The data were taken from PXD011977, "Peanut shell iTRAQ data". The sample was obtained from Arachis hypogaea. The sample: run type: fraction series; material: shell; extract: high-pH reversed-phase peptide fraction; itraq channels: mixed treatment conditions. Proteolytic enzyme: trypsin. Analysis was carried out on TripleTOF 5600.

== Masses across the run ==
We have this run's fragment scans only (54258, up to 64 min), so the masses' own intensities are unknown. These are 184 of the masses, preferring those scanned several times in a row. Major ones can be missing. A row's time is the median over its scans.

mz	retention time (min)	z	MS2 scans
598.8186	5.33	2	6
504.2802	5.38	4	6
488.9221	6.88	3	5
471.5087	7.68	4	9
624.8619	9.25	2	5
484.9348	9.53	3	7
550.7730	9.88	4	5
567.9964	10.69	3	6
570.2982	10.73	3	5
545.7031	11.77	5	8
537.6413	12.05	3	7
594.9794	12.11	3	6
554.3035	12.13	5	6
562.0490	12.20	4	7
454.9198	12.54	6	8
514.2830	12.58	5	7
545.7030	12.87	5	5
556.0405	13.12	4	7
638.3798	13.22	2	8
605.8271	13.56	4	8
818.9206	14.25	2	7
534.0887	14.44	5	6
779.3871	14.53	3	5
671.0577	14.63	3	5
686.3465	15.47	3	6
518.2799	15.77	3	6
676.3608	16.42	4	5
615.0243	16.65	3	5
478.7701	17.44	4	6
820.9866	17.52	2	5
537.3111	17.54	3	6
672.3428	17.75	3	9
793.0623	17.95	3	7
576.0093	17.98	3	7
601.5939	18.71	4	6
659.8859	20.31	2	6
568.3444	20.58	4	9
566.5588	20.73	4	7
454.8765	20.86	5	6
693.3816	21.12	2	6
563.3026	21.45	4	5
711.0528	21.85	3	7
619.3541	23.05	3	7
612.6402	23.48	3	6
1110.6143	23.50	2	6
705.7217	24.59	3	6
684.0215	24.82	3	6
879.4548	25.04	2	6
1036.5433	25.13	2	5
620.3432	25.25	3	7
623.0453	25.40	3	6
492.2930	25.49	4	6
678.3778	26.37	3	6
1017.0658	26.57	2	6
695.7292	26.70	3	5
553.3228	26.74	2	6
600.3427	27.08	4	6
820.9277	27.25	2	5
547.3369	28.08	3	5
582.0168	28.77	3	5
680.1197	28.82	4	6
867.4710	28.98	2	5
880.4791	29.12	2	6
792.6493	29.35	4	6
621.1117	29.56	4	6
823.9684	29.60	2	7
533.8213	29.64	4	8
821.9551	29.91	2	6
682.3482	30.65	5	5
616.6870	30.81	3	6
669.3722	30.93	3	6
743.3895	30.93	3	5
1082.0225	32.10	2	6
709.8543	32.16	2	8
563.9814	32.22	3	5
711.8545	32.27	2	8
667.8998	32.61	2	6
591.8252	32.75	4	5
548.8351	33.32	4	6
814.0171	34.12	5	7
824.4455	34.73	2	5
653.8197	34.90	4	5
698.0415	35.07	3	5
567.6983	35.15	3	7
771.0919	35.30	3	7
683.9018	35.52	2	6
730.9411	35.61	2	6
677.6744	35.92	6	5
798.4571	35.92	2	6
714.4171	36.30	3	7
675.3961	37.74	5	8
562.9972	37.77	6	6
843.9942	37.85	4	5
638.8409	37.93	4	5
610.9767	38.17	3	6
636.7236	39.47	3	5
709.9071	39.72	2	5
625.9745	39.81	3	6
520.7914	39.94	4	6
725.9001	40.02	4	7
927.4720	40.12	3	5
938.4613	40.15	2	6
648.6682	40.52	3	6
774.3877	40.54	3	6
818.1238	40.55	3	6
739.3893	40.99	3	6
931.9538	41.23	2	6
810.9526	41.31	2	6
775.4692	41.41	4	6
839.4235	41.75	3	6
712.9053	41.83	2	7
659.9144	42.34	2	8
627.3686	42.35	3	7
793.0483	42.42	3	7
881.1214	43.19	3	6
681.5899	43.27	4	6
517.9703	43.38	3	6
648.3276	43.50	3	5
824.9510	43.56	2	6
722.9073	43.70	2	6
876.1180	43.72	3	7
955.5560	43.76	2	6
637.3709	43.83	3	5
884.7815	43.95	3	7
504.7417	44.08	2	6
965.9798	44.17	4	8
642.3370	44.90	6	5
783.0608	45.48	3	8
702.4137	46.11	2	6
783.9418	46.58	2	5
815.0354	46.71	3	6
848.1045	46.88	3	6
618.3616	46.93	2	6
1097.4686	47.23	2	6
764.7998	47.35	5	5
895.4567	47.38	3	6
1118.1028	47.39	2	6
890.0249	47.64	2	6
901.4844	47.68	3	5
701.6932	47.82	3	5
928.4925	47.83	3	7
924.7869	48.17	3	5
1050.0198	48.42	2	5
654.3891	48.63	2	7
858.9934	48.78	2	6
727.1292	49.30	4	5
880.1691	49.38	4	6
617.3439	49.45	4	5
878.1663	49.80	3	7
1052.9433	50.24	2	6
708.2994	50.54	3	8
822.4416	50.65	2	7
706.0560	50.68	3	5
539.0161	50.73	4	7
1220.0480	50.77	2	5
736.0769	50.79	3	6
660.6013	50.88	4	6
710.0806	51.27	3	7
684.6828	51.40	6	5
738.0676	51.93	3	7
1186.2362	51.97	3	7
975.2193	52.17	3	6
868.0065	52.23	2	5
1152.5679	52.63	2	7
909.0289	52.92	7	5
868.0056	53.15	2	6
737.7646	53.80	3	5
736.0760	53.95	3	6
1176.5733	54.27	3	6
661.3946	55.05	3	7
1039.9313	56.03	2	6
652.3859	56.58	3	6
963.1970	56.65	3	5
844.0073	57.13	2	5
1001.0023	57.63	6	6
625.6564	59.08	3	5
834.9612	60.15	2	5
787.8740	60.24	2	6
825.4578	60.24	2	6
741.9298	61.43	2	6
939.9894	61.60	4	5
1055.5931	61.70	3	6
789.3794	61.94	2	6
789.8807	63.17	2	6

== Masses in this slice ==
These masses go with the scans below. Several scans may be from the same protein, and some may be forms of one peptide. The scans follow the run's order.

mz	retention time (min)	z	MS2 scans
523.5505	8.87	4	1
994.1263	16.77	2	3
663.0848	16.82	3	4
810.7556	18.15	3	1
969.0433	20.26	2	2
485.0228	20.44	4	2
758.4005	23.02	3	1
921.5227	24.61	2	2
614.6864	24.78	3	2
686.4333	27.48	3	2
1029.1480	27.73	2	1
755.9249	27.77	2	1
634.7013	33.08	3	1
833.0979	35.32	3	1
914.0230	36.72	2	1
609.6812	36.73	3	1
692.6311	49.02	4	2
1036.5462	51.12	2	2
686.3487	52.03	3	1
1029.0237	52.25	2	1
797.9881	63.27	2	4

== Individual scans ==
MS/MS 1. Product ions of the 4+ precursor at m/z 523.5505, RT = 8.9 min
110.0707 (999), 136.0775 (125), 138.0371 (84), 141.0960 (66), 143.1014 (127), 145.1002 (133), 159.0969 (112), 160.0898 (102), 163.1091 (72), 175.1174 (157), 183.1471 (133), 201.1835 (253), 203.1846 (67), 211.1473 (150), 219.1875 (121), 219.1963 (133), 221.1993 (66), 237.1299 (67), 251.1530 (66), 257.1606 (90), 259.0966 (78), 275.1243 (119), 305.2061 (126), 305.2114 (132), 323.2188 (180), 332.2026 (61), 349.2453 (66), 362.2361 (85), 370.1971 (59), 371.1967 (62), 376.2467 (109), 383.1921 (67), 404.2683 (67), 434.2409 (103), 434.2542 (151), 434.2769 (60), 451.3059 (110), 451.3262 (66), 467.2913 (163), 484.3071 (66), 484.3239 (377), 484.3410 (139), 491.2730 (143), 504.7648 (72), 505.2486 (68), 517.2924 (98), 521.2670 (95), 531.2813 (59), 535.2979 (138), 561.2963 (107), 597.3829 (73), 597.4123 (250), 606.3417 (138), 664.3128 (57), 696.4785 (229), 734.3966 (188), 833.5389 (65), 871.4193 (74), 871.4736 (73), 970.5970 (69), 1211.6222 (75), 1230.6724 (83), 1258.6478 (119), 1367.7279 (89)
Potential peptides:
1. (+304.21)-ETAQHHLHHVLPLVR, 0.99
From: N(6)-L-threonylcarbamoyladenine synthase (Ahy_B03g066337, A0A445A411)
Peak assignments: Imm-H at 110.0707, y1+ at 175.1174, int. HL at 251.1530, y2-NH3+ at 257.1606, int. HH at 275.1243, cleaved tag at 305.2114, b1+ at 434.2542, y4-NH3+ at 467.2913, y4+ at 484.3239, b6++ at 504.7648, b2-H2O+ at 517.2924, b2+ at 535.2979, b7++ at 561.2963, y5+ at 597.4123, b3+ at 606.3417, y6+ at 696.4785, b4+ at 734.3966, y7+ at 833.5389, b5+ at 871.4736, y8+ at 970.5970, a8+ at 1230.6724, b8+ at 1258.6478

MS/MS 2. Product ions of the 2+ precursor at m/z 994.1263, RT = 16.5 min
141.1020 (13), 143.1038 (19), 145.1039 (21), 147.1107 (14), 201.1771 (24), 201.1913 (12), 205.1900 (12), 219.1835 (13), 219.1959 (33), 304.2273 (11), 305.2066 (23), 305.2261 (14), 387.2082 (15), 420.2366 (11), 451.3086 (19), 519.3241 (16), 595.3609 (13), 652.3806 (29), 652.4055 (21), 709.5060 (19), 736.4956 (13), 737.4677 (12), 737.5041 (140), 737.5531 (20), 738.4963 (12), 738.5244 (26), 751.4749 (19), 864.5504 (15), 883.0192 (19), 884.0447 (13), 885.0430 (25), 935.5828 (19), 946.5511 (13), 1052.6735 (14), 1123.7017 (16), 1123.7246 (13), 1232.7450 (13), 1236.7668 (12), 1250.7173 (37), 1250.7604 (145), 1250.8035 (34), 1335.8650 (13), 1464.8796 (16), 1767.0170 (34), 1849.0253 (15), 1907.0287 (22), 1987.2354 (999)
Potential peptides:
1. (+304.21)-K(+304.21)PFAAIVGGSK(+304.21), 0.99
From: Phosphoglycerate kinase (Ahy_B08g090732, A0A444Y0J8)
Peak assignments: y3+ at 595.3609, y4+ at 652.4055, a1+ at 709.5060, b1+ at 737.5041, y5+ at 751.4749, y6+ at 864.5504, y7+ at 935.5828, b4+ at 1052.6735, b5+ at 1123.7017, y10-H2O+ at 1232.7450, y10+ at 1250.7604, b7+ at 1335.8650

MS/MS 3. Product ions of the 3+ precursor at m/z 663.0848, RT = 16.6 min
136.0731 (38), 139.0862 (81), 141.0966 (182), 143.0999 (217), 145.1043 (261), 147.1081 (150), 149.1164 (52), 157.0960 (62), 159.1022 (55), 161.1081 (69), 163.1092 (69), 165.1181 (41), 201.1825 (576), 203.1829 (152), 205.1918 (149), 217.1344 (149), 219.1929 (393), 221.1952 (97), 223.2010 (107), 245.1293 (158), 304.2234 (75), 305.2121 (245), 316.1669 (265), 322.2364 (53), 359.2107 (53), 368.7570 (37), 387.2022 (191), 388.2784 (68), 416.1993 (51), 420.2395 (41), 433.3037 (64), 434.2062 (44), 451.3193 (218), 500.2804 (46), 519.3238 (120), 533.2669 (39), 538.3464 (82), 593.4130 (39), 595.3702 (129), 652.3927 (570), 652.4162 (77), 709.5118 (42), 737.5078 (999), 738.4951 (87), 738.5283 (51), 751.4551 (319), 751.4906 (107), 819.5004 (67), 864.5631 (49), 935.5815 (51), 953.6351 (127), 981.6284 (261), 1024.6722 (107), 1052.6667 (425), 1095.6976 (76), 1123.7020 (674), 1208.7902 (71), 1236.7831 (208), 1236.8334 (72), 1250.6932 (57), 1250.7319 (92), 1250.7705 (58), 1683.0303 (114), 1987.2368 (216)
Same neutral mass as scan 2, at another charge and at about the same time. Shared peaks include that scan's b1+, b4+, b5+, y3+, y4+ and y7+.
Potential peptides:
1. (+304.21)-K(+304.21)PFAAIVGGSK(+304.21), 0.99
From: Phosphoglycerate kinase (Ahy_B08g090732, A0A444Y0J8)
Peak assignments: int. VG at 157.0960, int. PF-CO at 217.1344, int. PF at 245.1293, cleaved tag at 305.2121, int. PFAA at 387.2022, y1-H2O+ at 433.3037, y1+ at 451.3193, int. PFAAI at 500.2804, y2+ at 538.3464, y3+ at 595.3702, y4+ at 652.3927, a1+ at 709.5118, b1+ at 737.5078, y5+ at 751.4551, y7+ at 935.5815, a3+ at 953.6351, b3+ at 981.6284, a4+ at 1024.6722, b4+ at 1052.6667, b5+ at 1123.7020, a6+ at 1208.7902, b6+ at 1236.7831, y10+ at 1250.7319, parent+ at 1987.2368

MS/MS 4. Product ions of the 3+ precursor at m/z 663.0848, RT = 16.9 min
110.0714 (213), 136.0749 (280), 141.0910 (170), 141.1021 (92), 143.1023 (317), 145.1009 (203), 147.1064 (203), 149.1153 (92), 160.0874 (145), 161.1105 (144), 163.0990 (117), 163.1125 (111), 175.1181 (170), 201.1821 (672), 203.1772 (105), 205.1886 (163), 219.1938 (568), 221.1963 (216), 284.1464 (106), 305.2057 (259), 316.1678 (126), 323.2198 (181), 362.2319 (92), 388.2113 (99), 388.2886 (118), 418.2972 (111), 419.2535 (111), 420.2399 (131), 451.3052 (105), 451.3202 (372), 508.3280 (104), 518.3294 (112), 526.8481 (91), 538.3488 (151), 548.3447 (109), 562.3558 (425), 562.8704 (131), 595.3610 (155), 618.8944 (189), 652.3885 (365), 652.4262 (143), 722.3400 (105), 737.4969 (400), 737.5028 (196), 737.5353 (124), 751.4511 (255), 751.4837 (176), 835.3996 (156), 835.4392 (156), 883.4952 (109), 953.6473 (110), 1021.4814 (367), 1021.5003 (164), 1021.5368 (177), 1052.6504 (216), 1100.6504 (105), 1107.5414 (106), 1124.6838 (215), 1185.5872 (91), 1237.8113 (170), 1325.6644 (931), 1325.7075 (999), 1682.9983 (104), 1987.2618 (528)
The same precursor as scan 3 and at about the same time. Shared peaks include that scan's b1+, b4+, y1+, y2+, y3+, y4+ and y5+.
Potential peptides:
1. (+304.21)-K(+304.21)PFAAIVGGSK(+304.21), 0.99
From: Phosphoglycerate kinase (Ahy_B08g090732, A0A444Y0J8)
Peak assignments: y1+ at 451.3202, b4-NH3++ at 518.3294, b4++ at 526.8481, y2+ at 538.3488, b5++ at 562.3558, y3+ at 595.3610, b6++ at 618.8944, y4+ at 652.3885, b1+ at 737.5028, y5+ at 751.4511, a3+ at 953.6473, b4+ at 1052.6504

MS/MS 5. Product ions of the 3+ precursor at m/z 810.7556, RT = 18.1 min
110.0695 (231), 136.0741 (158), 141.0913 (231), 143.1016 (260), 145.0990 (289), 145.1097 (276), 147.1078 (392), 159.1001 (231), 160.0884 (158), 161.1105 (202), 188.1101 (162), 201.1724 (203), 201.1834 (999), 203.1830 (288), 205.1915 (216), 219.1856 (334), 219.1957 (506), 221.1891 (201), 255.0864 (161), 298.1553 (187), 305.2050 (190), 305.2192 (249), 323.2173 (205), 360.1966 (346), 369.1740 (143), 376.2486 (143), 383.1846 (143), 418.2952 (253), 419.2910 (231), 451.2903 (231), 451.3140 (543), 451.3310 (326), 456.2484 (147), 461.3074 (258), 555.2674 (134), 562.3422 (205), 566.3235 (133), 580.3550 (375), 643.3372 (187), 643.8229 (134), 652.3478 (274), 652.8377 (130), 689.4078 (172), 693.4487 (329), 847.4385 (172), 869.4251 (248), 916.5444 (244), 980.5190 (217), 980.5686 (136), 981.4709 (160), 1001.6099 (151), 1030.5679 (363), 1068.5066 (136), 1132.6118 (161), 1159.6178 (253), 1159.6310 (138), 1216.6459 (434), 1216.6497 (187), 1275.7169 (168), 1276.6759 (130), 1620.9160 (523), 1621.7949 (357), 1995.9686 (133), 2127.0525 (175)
Potential peptides:
1. (+304.21)-RPMLGGNEGSFGDDLEK(+304.21), 0.99
From: PUM-HD domain-containing protein (Ahy_B08g092526, A0A444Y426)
Peak assignments: y1+ at 451.3140, b1+ at 461.3074, y2-H2O+ at 562.3422, y2+ at 580.3550, b10-H2O++ at 643.3372, b10-NH3++ at 643.8229, b10++ at 652.3478, b3+ at 689.4078, y3+ at 693.4487, b14++ at 869.4251, b6+ at 916.5444, y6+ at 980.5190, b16-H2O++ at 981.4709, b7+ at 1030.5679, b8+ at 1159.6178, b9+ at 1216.6459

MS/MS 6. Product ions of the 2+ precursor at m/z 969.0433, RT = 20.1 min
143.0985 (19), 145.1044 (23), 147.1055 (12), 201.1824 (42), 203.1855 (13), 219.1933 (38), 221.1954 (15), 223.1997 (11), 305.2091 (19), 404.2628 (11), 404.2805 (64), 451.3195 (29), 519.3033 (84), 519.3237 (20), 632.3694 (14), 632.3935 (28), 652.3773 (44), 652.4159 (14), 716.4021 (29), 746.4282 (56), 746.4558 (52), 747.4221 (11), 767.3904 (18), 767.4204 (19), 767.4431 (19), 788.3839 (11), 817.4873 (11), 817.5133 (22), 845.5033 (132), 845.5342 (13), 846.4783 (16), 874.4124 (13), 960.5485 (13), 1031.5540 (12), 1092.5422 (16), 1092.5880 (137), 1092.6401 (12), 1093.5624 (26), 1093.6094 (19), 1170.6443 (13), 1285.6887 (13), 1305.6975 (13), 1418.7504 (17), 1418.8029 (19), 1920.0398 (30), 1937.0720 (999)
Potential peptides:
1. (+304.21)-VDLNVPLDDNSK(+304.21), 0.99
From: Phosphoglycerate kinase (Ahy_B08g090732, A0A444Y0J8)
Peak assignments: b1+ at 404.2805, y1+ at 451.3195, b2+ at 519.3033, b3+ at 632.3935, b4+ at 746.4282, y4+ at 767.4204, a5+ at 817.5133, b5+ at 845.5033, parent-NH3++ at 960.5485, y7+ at 1092.5880, b8+ at 1170.6443, b9+ at 1285.6887, y9+ at 1305.6975, y10+ at 1418.8029, parent+ at 1937.0720

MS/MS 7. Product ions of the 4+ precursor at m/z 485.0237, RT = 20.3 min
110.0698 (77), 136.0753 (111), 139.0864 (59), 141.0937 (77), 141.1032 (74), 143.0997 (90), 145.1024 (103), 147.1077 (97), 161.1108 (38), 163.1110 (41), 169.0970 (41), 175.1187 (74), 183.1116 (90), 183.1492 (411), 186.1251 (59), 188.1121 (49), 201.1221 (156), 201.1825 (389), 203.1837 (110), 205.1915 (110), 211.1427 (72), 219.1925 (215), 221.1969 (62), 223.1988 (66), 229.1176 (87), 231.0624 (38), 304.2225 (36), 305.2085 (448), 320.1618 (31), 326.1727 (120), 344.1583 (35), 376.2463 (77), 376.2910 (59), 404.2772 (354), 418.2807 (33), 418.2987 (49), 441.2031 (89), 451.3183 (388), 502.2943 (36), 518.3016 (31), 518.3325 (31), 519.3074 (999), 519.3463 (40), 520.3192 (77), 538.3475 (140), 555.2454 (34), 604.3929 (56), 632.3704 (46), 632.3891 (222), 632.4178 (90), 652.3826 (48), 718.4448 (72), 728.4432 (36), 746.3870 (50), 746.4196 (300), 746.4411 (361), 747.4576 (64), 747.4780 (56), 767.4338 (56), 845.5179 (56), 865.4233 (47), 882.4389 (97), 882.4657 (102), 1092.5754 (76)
Same neutral mass as scan 6, in a different charge state and at about the same time. Recurring here: scan 6's b1+, b2+, b3+, b4+, b5+, y1+, y4+ and y7+.
Potential peptides:
1. (+304.21)-VDLNVPLDDNSK(+304.21), 0.99
From: Phosphoglycerate kinase (Ahy_B08g090732, A0A444Y0J8)
Peak assignments: cleaved tag at 305.2085, a1+ at 376.2910, b1+ at 404.2772, y1+ at 451.3183, b2+ at 519.3074, y2+ at 538.3475, a3+ at 604.3929, b3+ at 632.3891, y3+ at 652.3826, b4+ at 746.4411, y4+ at 767.4338, b5+ at 845.5179, y5-NH3+ at 865.4233, y5+ at 882.4389, y7+ at 1092.5754

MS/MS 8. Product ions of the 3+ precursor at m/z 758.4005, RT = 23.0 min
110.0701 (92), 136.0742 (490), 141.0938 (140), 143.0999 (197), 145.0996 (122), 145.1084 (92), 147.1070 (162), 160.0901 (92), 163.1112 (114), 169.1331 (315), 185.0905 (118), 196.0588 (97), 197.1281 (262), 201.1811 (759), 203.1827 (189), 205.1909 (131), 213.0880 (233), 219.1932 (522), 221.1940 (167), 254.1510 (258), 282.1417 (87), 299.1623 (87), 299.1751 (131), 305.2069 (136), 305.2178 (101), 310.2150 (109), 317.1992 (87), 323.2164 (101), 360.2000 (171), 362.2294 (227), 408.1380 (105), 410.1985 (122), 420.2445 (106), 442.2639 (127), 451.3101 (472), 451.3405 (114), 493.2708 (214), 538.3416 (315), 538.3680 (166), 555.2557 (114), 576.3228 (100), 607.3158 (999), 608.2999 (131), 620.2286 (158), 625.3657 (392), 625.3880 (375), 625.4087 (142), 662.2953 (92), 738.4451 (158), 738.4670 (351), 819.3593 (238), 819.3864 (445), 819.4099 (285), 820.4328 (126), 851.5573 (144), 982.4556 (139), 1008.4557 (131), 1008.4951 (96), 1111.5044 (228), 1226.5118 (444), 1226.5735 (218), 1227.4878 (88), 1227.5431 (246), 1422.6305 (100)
Potential peptides:
1. (+304.21)-GMNPDYEDPVILSSK(+304.21), 0.99
From: 60S ribosomal protein L6 (Ahy_B06g084108, A0A444YQZ9)
Peak assignments: Imm-Y at 136.0742, b1+ at 362.2294, int. DYE at 408.1380, y1+ at 451.3101, b2+ at 493.2708, y2+ at 538.3416, b3+ at 607.3158, y3+ at 625.3880, y4+ at 738.4670, b5+ at 819.3864, y5+ at 851.5573, b6+ at 982.4556, b7+ at 1111.5044, b8+ at 1226.5118, b10+ at 1422.6305

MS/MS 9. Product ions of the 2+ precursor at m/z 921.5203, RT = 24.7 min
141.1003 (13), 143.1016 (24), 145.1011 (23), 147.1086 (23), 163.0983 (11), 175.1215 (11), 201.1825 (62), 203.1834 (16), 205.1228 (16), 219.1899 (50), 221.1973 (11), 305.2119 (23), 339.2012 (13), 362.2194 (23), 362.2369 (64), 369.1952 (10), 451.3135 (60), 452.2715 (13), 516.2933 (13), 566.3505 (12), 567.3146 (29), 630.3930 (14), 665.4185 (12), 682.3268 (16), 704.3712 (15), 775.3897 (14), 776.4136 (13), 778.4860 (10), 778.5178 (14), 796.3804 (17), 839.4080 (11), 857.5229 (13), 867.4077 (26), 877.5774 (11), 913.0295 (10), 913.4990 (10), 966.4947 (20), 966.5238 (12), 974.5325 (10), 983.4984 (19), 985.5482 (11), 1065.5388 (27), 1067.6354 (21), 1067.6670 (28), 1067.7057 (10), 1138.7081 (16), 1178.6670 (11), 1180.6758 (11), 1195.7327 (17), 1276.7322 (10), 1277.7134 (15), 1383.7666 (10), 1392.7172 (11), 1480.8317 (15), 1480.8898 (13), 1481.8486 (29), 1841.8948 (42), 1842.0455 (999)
Potential peptides:
1. (+304.21)-GPGMGAPLQVSAVVVR, 0.90
From: N(6)-L-threonylcarbamoyladenine synthase (Ahy_B03g066337, A0A445A411)
Peak assignments: y1+ at 175.1215, cleaved tag at 305.2119, b1+ at 362.2369, y6+ at 630.3930, b5+ at 704.3712, y8+ at 857.5229, parent-NH3++ at 913.0295, b8+ at 985.5482, y10+ at 1067.6670, y11+ at 1138.7081, y12-NH3+ at 1178.6670, y12+ at 1195.7327, y14+ at 1383.7666, y15+ at 1480.8317

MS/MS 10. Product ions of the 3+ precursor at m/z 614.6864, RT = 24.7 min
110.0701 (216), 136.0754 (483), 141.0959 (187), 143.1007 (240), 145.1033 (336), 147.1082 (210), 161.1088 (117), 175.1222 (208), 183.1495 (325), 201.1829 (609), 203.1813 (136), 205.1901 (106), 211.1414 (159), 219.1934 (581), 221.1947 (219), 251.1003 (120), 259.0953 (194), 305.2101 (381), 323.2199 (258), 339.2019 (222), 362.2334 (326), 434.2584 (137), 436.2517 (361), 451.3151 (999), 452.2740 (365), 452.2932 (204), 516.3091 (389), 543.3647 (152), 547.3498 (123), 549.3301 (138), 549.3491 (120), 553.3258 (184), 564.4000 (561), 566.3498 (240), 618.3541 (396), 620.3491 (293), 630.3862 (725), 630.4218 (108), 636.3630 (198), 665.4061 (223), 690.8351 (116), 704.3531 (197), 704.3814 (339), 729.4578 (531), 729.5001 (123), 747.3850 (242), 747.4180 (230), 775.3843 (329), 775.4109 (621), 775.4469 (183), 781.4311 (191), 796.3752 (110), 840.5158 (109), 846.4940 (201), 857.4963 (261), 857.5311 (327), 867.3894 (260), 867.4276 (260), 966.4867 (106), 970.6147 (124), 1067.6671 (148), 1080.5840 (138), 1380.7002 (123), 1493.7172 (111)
Same neutral mass as scan 9, at another charge and at about the same time. The peaks in common include that scan's b1+, b5+, y1+, y6+, y8+ and y10+.
Potential peptides:
1. (+304.21)-GPGMGAPLQVSAVVVR, 0.99
From: N(6)-L-threonylcarbamoyladenine synthase (Ahy_B03g066337, A0A445A411)
Peak assignments: y1+ at 175.1222, int. PLQ at 339.2019, b1+ at 362.2334, b3+ at 516.3091, y5+ at 543.3647, y6+ at 630.3862, b5+ at 704.3814, y7+ at 729.4578, a6+ at 747.4180, b6+ at 775.4109, y8-NH3+ at 840.5158, y8+ at 857.5311, y9+ at 970.6147, y10+ at 1067.6671

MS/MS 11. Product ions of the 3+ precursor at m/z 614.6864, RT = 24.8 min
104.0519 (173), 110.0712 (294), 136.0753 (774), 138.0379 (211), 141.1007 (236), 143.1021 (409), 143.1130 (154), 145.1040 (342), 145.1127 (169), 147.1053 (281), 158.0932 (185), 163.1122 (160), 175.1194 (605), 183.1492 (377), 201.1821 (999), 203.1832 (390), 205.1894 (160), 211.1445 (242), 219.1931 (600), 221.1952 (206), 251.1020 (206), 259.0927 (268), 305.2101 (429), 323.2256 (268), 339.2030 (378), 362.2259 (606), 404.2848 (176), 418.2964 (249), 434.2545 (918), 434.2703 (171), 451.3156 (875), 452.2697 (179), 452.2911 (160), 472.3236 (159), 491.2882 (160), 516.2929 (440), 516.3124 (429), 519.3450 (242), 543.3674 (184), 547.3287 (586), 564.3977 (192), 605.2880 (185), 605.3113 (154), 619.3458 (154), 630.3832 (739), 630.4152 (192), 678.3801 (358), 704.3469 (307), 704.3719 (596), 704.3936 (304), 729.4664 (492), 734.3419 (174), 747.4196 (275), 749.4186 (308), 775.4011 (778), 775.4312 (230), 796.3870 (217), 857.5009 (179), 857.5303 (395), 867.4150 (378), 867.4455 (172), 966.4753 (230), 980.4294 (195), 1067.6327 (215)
The same precursor as scan 10 and at about the same time. Shared peaks include scan 10's b3+, b5+, b6+, y1+, y5+, y6+, y7+ and y8+.
Potential peptides:
1. (+304.21)-GPGMGAPLQVSAVVVR, 0.99
From: N(6)-L-threonylcarbamoyladenine synthase (Ahy_B03g066337, A0A445A411)
Peak assignments: Imm-M at 104.0519, y1-NH3+ at 158.0932, y1+ at 175.1194, int. PLQ at 339.2030, y4+ at 472.3236, b3+ at 516.3124, y5+ at 543.3674, y6+ at 630.3832, b5+ at 704.3719, y7+ at 729.4664, a6+ at 747.4196, b6+ at 775.4011, y8+ at 857.5303

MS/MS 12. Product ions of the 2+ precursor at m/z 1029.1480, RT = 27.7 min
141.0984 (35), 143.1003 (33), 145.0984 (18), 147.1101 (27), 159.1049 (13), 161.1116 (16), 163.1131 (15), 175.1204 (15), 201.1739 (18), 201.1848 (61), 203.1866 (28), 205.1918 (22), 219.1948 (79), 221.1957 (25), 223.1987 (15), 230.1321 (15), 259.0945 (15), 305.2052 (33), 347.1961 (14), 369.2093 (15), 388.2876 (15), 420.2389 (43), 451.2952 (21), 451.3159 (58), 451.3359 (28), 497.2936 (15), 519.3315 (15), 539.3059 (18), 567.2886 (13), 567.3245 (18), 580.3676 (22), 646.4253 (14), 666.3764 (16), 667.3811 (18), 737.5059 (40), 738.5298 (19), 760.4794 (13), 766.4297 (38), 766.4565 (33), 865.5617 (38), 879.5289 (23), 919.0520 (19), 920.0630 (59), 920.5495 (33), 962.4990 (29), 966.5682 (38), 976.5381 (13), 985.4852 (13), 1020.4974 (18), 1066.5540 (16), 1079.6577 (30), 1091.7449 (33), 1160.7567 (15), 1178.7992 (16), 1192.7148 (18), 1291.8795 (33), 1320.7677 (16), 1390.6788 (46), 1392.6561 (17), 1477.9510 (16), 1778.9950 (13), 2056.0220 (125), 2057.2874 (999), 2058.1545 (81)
Potential peptides:
1. (+304.21)-K(+304.21)QILSIWEK(+304.21), 0.99
From: fructokinase (Ahy_A08g039047, A0A445BV50)
Peak assignments: y1+ at 451.3159, y2+ at 580.3676, b6++ at 646.4253, b1+ at 737.5059, y3+ at 766.4297, b2+ at 865.5617, y4+ at 879.5289, y5+ at 966.5682, y6+ at 1079.6577, b4+ at 1091.7449, b5-H2O+ at 1160.7567, y7+ at 1192.7148, b6+ at 1291.8795, y8+ at 1320.7677, b7+ at 1477.9510, parent+ at 2057.2874

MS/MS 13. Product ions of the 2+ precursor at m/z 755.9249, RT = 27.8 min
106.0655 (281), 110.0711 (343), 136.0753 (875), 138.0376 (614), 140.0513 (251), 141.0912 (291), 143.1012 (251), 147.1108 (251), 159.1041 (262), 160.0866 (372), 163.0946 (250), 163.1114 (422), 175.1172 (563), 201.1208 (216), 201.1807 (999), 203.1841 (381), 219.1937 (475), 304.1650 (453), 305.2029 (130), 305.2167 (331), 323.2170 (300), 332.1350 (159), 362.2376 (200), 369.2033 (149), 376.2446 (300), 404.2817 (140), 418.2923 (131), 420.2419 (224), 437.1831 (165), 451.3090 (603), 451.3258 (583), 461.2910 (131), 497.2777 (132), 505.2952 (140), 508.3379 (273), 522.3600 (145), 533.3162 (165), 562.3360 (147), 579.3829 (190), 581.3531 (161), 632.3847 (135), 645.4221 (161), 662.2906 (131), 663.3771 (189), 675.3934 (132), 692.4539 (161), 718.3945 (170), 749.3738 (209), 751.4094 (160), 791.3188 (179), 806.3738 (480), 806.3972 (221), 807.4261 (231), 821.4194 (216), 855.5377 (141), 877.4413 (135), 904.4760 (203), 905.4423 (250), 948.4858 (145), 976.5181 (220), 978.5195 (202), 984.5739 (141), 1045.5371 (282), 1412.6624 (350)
Potential peptides: none found

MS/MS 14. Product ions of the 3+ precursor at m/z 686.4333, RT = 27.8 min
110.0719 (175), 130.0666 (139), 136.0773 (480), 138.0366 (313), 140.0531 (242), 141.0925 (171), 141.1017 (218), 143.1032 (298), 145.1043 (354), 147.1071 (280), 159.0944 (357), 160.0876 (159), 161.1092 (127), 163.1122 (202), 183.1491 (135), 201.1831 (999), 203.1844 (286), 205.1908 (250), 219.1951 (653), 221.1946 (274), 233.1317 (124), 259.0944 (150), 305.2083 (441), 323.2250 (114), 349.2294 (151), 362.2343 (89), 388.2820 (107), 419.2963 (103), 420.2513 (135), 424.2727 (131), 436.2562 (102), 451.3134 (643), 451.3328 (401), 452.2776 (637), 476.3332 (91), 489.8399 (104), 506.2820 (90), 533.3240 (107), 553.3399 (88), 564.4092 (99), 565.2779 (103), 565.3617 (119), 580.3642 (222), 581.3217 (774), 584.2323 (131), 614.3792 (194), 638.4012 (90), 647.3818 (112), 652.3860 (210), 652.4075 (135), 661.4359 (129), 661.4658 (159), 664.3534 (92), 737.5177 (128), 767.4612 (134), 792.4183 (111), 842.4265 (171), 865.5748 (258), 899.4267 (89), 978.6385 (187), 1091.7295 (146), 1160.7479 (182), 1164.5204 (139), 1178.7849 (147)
The same neutral mass as scan 12, at another charge and at about the same time. Shared peaks include that scan's b1+, b2+, b4+, y1+ and y2+.
Potential peptides:
1. (+304.21)-K(+304.21)QILSIWEK(+304.21), 0.99
From: fructokinase (Ahy_A08g039047, A0A445BV50)
Peak assignments: Imm-W at 159.0944, y1+ at 451.3134, b3++ at 489.8399, y2+ at 580.3642, y8-NH3++ at 652.3860, b1+ at 737.5177, b2+ at 865.5748, b3+ at 978.6385, b4+ at 1091.7295, b5-H2O+ at 1160.7479, b5+ at 1178.7849

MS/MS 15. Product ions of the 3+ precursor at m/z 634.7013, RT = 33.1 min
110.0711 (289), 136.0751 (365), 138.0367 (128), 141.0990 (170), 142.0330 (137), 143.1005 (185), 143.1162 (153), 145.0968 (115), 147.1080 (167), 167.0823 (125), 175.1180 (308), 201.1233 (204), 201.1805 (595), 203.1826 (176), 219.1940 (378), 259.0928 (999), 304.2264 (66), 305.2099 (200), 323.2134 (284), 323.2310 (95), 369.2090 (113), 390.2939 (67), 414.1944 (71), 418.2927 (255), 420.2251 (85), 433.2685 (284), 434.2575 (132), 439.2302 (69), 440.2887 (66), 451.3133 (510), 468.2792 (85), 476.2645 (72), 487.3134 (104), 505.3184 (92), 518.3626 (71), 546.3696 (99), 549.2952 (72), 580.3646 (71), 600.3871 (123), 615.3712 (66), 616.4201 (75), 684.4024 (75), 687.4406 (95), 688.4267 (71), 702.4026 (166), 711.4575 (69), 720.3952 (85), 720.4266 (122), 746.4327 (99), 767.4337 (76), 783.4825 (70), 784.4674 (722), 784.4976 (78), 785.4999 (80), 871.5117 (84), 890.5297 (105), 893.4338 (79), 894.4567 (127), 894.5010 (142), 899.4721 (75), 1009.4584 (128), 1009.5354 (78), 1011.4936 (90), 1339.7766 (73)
Potential peptides:
1. (+304.21)-QLSSLGLDPSLAIQR, 0.90
From: OBG-type G domain-containing protein (Ahy_A04g018999, A0A445DF28)
Peak assignments: y1+ at 175.1180, b1+ at 433.2685, a2+ at 518.3626, y5+ at 600.3871, b3-H2O+ at 615.3712, b4-H2O+ at 702.4026, b4+ at 720.4266, y7-NH3+ at 767.4337, y7+ at 784.4674, b6+ at 890.5297

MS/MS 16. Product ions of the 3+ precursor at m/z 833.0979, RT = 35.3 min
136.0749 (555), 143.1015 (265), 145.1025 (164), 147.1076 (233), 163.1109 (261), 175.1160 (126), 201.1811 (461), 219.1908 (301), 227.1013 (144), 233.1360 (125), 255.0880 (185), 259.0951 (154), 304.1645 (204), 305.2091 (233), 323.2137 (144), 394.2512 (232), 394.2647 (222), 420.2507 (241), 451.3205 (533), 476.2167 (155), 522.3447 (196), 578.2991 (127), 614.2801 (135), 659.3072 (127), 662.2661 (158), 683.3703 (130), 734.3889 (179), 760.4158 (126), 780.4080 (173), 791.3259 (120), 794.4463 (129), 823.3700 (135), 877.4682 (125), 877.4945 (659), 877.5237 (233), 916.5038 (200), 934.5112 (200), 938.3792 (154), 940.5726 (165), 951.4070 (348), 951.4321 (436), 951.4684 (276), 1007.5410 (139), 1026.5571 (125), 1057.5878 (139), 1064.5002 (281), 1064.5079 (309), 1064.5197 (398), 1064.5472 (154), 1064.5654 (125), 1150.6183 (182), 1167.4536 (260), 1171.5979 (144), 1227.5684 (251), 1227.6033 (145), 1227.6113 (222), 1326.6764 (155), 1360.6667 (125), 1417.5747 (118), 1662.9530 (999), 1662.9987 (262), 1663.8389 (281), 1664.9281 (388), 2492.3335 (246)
Potential peptides:
1. (+304.21)-DNSSDQIYVFFPEEAK(+304.21), 0.90
From: DNA-directed RNA polymerases II and IV subunit 5A (Ahy_A01g004814, A0A445EX77)
Peak assignments: Imm-Y at 136.0749, y1+ at 451.3205, b5+ at 823.3700, y5+ at 877.4945, b6+ at 951.4321, y6-NH3+ at 1007.5410, b7+ at 1064.5197, b8+ at 1227.5684

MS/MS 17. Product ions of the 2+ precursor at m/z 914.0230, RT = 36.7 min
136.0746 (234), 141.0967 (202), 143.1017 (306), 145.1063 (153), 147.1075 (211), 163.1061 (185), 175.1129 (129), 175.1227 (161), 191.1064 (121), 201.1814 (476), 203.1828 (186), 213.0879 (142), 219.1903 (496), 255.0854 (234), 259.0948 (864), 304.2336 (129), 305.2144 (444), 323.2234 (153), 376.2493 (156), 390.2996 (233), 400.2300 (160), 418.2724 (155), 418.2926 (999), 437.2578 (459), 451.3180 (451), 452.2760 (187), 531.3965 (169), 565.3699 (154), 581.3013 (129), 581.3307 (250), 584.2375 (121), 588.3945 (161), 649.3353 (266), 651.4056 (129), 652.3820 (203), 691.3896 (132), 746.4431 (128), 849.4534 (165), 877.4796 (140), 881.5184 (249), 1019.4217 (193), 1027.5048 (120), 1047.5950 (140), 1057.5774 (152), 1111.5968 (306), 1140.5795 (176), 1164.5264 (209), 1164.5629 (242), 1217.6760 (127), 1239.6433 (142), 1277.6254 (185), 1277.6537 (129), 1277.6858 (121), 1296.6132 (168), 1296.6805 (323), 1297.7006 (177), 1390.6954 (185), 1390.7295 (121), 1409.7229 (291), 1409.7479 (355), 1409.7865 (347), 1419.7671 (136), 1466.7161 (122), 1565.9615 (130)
Potential peptides:
1. (+304.21)-IIGVQYSIPDYVR, 0.99
From: Myosin motor domain-containing protein (Ahy_B10g104498, A0A444X5R7)
Peak assignments: Imm-Y at 136.0746, y1+ at 175.1227, cleaved tag at 305.2144, a1+ at 390.2996, b1+ at 418.2926, y3+ at 437.2578, b3+ at 588.3945, y5+ at 649.3353, y7+ at 849.4534, y9+ at 1140.5795, y10+ at 1239.6433, y11+ at 1296.6805, y12+ at 1409.7479

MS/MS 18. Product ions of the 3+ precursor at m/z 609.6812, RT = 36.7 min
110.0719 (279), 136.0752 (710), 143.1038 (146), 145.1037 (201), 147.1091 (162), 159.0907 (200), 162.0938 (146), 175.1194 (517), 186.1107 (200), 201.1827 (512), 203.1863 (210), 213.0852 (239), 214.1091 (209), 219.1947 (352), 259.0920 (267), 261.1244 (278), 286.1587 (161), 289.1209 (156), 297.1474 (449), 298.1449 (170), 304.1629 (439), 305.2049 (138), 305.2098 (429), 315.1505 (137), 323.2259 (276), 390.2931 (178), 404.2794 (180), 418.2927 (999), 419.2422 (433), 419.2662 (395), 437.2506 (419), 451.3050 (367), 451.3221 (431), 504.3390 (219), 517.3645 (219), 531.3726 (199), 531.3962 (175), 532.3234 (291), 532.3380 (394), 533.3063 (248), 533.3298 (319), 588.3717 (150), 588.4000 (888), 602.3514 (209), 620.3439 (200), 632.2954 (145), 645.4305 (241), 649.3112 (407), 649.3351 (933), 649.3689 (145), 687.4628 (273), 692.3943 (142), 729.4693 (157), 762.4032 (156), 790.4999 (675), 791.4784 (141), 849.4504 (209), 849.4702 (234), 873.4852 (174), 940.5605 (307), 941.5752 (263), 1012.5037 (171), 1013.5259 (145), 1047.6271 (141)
The same neutral mass as scan 17, in a different charge state and at about the same time. Shared peaks include scan 17's b1+, b3+, y1+, y3+, y5+ and y7+.
Potential peptides:
1. (+304.21)-IIGVQYSIPDYVR, 0.99
From: Myosin motor domain-containing protein (Ahy_B10g104498, A0A444X5R7)
Peak assignments: Imm-Y at 136.0752, y1+ at 175.1194, cleaved tag at 305.2098, b1+ at 418.2927, y3+ at 437.2506, b2+ at 531.3726, b3+ at 588.4000, y5-NH3+ at 632.2954, y5+ at 649.3351, b4+ at 687.4628, y6+ at 762.4032, y7+ at 849.4504, y8+ at 1012.5037, b7-H2O+ at 1047.6271

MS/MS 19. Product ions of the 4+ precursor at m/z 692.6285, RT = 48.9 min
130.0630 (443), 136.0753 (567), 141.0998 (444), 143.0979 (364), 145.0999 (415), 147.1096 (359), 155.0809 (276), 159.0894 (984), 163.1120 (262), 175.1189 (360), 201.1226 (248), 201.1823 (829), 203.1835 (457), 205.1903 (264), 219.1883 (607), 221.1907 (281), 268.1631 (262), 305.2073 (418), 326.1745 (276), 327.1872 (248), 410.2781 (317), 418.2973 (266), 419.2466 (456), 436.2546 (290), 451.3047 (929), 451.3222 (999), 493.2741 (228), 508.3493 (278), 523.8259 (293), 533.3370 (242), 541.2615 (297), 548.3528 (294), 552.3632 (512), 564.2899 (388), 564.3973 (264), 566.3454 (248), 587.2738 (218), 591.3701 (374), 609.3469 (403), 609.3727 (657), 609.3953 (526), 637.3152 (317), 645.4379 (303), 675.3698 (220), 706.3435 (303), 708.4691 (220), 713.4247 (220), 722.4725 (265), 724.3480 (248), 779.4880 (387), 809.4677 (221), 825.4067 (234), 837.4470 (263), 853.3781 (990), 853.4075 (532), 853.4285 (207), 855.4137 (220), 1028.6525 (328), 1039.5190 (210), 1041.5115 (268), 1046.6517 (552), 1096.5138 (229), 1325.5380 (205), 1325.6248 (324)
Potential peptides:
1. (+304.21)-MGGSSEWGGDGLIGLPGLGLGTK(+304.21), 0.99
From: PUM-HD domain-containing protein (Ahy_B08g092526, A0A444Y426)
Peak assignments: Imm-W at 159.0894, b1+ at 436.2546, y1+ at 451.3222, b2+ at 493.2741, y8++ at 523.8259, y2+ at 552.3632, y3-H2O+ at 591.3701, y3+ at 609.3953, b5-H2O+ at 706.3435, y4+ at 722.4725, b5+ at 724.3480, y5+ at 779.4880, a6+ at 825.4067, b6+ at 853.4075, y8-H2O+ at 1028.6525, y8+ at 1046.6517, b8+ at 1096.5138

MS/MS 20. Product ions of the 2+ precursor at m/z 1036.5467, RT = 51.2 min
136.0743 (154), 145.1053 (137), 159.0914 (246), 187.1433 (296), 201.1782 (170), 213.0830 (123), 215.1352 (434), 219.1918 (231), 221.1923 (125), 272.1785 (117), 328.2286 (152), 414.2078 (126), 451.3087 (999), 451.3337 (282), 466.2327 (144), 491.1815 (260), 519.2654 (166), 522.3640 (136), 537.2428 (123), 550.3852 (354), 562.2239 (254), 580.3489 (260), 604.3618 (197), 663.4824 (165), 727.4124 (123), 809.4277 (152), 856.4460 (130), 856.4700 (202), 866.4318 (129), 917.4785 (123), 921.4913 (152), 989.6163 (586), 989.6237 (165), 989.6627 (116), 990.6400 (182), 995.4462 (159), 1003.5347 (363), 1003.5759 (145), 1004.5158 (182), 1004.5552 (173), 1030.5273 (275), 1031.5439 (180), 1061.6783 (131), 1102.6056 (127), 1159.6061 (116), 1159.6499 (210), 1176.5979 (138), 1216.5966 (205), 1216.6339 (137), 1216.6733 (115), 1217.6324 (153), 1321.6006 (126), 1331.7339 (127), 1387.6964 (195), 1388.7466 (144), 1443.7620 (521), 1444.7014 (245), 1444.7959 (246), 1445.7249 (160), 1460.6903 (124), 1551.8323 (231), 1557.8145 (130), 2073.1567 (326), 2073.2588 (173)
Potential peptides:
1. TIIWNGPMGVFEFEK(+304.21), 0.99
From: Phosphoglycerate kinase (Ahy_B08g090732, A0A444Y0J8)
Peak assignments: Imm-W at 159.0914, a2+ at 187.1433, b2+ at 215.1352, b3+ at 328.2286, y4+ at 856.4700, y5+ at 1003.5347, y6+ at 1102.6056, y7+ at 1159.6499, b11+ at 1216.6339, b11+ isotope at 1217.6324, y9+ at 1387.6964

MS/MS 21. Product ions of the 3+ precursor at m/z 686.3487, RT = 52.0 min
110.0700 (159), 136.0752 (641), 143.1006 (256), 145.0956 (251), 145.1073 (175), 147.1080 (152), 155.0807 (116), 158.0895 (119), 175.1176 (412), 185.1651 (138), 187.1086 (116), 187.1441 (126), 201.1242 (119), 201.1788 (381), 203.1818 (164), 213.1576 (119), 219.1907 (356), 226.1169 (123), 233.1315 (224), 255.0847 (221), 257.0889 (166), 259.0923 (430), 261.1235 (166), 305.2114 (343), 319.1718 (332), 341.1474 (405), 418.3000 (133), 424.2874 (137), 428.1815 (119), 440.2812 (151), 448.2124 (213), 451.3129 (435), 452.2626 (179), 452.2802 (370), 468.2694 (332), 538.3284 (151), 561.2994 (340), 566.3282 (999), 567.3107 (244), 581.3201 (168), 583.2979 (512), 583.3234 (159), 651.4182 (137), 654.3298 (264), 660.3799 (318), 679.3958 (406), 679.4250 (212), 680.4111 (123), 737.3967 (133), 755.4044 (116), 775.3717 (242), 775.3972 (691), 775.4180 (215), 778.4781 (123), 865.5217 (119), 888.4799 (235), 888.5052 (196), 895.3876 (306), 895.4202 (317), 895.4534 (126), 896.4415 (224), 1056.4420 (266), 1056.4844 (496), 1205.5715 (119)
Potential peptides:
1. (+304.21)-YDATADDLIDVIEGSR, 0.99
From: 60S ribosomal protein L6 (Ahy_B06g084108, A0A444YQZ9)
Peak assignments: Imm-Y at 136.0752, y1-NH3+ at 158.0895, y1+ at 175.1176, cleaved tag at 305.2114, y3+ at 319.1718, a1+ at 440.2812, y4+ at 448.2124, b1+ at 468.2694, y5+ at 561.2994, b2+ at 583.2979, b3+ at 654.3298, y6+ at 660.3799, y7+ at 775.3972, y8+ at 888.4799, b7+ at 1056.4844

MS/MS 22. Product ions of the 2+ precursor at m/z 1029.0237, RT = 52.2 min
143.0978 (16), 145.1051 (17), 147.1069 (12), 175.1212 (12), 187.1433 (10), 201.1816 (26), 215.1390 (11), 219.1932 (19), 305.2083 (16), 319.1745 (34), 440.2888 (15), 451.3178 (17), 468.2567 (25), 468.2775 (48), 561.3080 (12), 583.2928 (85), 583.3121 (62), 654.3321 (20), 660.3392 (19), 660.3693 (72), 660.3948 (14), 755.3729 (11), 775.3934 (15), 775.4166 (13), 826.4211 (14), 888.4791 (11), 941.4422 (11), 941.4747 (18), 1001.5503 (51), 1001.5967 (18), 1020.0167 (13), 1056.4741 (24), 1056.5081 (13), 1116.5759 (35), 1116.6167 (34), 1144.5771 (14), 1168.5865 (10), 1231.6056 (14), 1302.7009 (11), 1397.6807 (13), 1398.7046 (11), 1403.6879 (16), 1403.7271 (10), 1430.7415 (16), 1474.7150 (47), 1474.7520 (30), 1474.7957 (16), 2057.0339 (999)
The same neutral mass as scan 21, in a different charge state and at about the same time. Recurring here: scan 21's b3+, b7+, y1+, y3+, y5+, y6+, y7+ and y8+.
Potential peptides:
1. (+304.21)-YDATADDLIDVIEGSR, 0.99
From: 60S ribosomal protein L6 (Ahy_B06g084108, A0A444YQZ9)
Peak assignments: y1+ at 175.1212, y3+ at 319.1745, a1+ at 440.2888, b1+ at 468.2775, y5+ at 561.3080, b2+ at 583.3121, b3+ at 654.3321, y6+ at 660.3693, b4+ at 755.3729, y7+ at 775.3934, b5+ at 826.4211, y8+ at 888.4791, b6+ at 941.4422, y9+ at 1001.5503, parent-H2O++ at 1020.0167, b7+ at 1056.4741, y10+ at 1116.5759, y11+ at 1231.6056, b10+ at 1397.6807, y13+ at 1403.6879, y14+ at 1474.7520, parent+ at 2057.0339

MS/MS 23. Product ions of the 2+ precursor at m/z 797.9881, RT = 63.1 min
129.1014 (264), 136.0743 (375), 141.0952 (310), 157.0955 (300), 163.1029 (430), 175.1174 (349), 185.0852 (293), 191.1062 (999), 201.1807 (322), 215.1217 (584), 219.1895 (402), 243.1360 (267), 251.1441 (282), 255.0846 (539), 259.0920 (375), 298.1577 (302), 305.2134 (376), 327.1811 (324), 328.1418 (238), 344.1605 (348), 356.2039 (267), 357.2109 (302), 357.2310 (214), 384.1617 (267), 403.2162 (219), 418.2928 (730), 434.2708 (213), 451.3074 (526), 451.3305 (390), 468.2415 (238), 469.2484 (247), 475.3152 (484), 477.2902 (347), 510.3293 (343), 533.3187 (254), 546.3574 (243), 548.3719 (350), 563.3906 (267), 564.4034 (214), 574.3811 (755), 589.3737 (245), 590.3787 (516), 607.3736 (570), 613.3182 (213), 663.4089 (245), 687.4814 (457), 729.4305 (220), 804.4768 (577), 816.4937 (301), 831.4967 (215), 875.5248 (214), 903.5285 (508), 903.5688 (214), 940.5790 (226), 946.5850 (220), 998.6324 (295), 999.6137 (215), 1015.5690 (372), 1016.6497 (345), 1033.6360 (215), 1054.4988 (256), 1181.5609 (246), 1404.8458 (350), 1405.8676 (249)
Potential peptides: not identified

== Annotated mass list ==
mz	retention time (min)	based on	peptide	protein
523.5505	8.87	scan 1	(+304.21)-ETAQHHLHHVLPLVR	N(6)-L-threonylcarbamoyladenine synthase (A0A445A411)
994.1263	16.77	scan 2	(+304.21)-K(+304.21)PFAAIVGGSK(+304.21)	Phosphoglycerate kinase (A0A444Y0J8)
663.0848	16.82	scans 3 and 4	(+304.21)-K(+304.21)PFAAIVGGSK(+304.21)	Phosphoglycerate kinase (A0A444Y0J8)
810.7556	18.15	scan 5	(+304.21)-RPMLGGNEGSFGDDLEK(+304.21)	PUM-HD domain-containing protein (A0A444Y426)
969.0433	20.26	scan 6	(+304.21)-VDLNVPLDDNSK(+304.21)	Phosphoglycerate kinase (A0A444Y0J8)
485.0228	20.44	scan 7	(+304.21)-VDLNVPLDDNSK(+304.21)	Phosphoglycerate kinase (A0A444Y0J8)
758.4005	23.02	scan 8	(+304.21)-GMNPDYEDPVILSSK(+304.21)	60S ribosomal protein L6 (A0A444YQZ9)
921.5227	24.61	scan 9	(+304.21)-GPGMGAPLQVSAVVVR	N(6)-L-threonylcarbamoyladenine synthase (A0A445A411)
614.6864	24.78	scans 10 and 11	(+304.21)-GPGMGAPLQVSAVVVR	N(6)-L-threonylcarbamoyladenine synthase (A0A445A411)
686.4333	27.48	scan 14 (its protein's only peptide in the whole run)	(+304.21)-K(+304.21)QILSIWEK(+304.21)	fructokinase (A0A445BV50) (rests on one peptide)
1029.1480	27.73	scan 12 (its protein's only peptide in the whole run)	(+304.21)-K(+304.21)QILSIWEK(+304.21)	fructokinase (A0A445BV50) (rests on one peptide)
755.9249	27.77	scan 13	unlabelled	-
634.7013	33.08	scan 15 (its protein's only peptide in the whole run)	(+304.21)-QLSSLGLDPSLAIQR	OBG-type G domain-containing protein (A0A445DF28) (rests on one peptide)
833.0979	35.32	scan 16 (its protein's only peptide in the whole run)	(+304.21)-DNSSDQIYVFFPEEAK(+304.21)	DNA-directed RNA polymerases II and IV subunit 5A (A0A445EX77) (rests on one peptide)
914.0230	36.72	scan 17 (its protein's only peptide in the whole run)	(+304.21)-IIGVQYSIPDYVR	Myosin motor domain-containing protein (A0A444X5R7) (rests on one peptide)
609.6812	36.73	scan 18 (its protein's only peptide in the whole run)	(+304.21)-IIGVQYSIPDYVR	Myosin motor domain-containing protein (A0A444X5R7) (rests on one peptide)
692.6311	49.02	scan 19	(+304.21)-MGGSSEWGGDGLIGLPGLGLGTK(+304.21)	PUM-HD domain-containing protein (A0A444Y426)
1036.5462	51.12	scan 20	TIIWNGPMGVFEFEK(+304.21)	Phosphoglycerate kinase (A0A444Y0J8)
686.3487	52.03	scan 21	(+304.21)-YDATADDLIDVIEGSR	60S ribosomal protein L6 (A0A444YQZ9)
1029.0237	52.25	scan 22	(+304.21)-YDATADDLIDVIEGSR	60S ribosomal protein L6 (A0A444YQZ9)
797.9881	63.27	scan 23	unlabelled	-

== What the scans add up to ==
- Scans 1, 9, 10 and 11: 2 peptides of N(6)-L-threonylcarbamoyladenine synthase (Ahy_B03g066337, A0A445A411). These scans cover residues 196-210 and 231-246 of its 346 residues.
- Scans 2, 3, 4, 6, 7 and 20: 3 peptides of Phosphoglycerate kinase (Ahy_B08g090732, A0A444Y0J8). These scans cover residues 24-35, 192-202 and 344-358 of its 428 residues.
- Scans 5 and 19: 2 peptides of PUM-HD domain-containing protein (Ahy_B08g092526, A0A444Y426). These scans cover residues 8-24 and 191-213 of its 1063 residues.
- Scans 8, 21 and 22: 2 peptides of 60S ribosomal protein L6 (Ahy_B06g084108, A0A444YQZ9). These scans cover residues 392-407 and 469-483 of its 534 residues.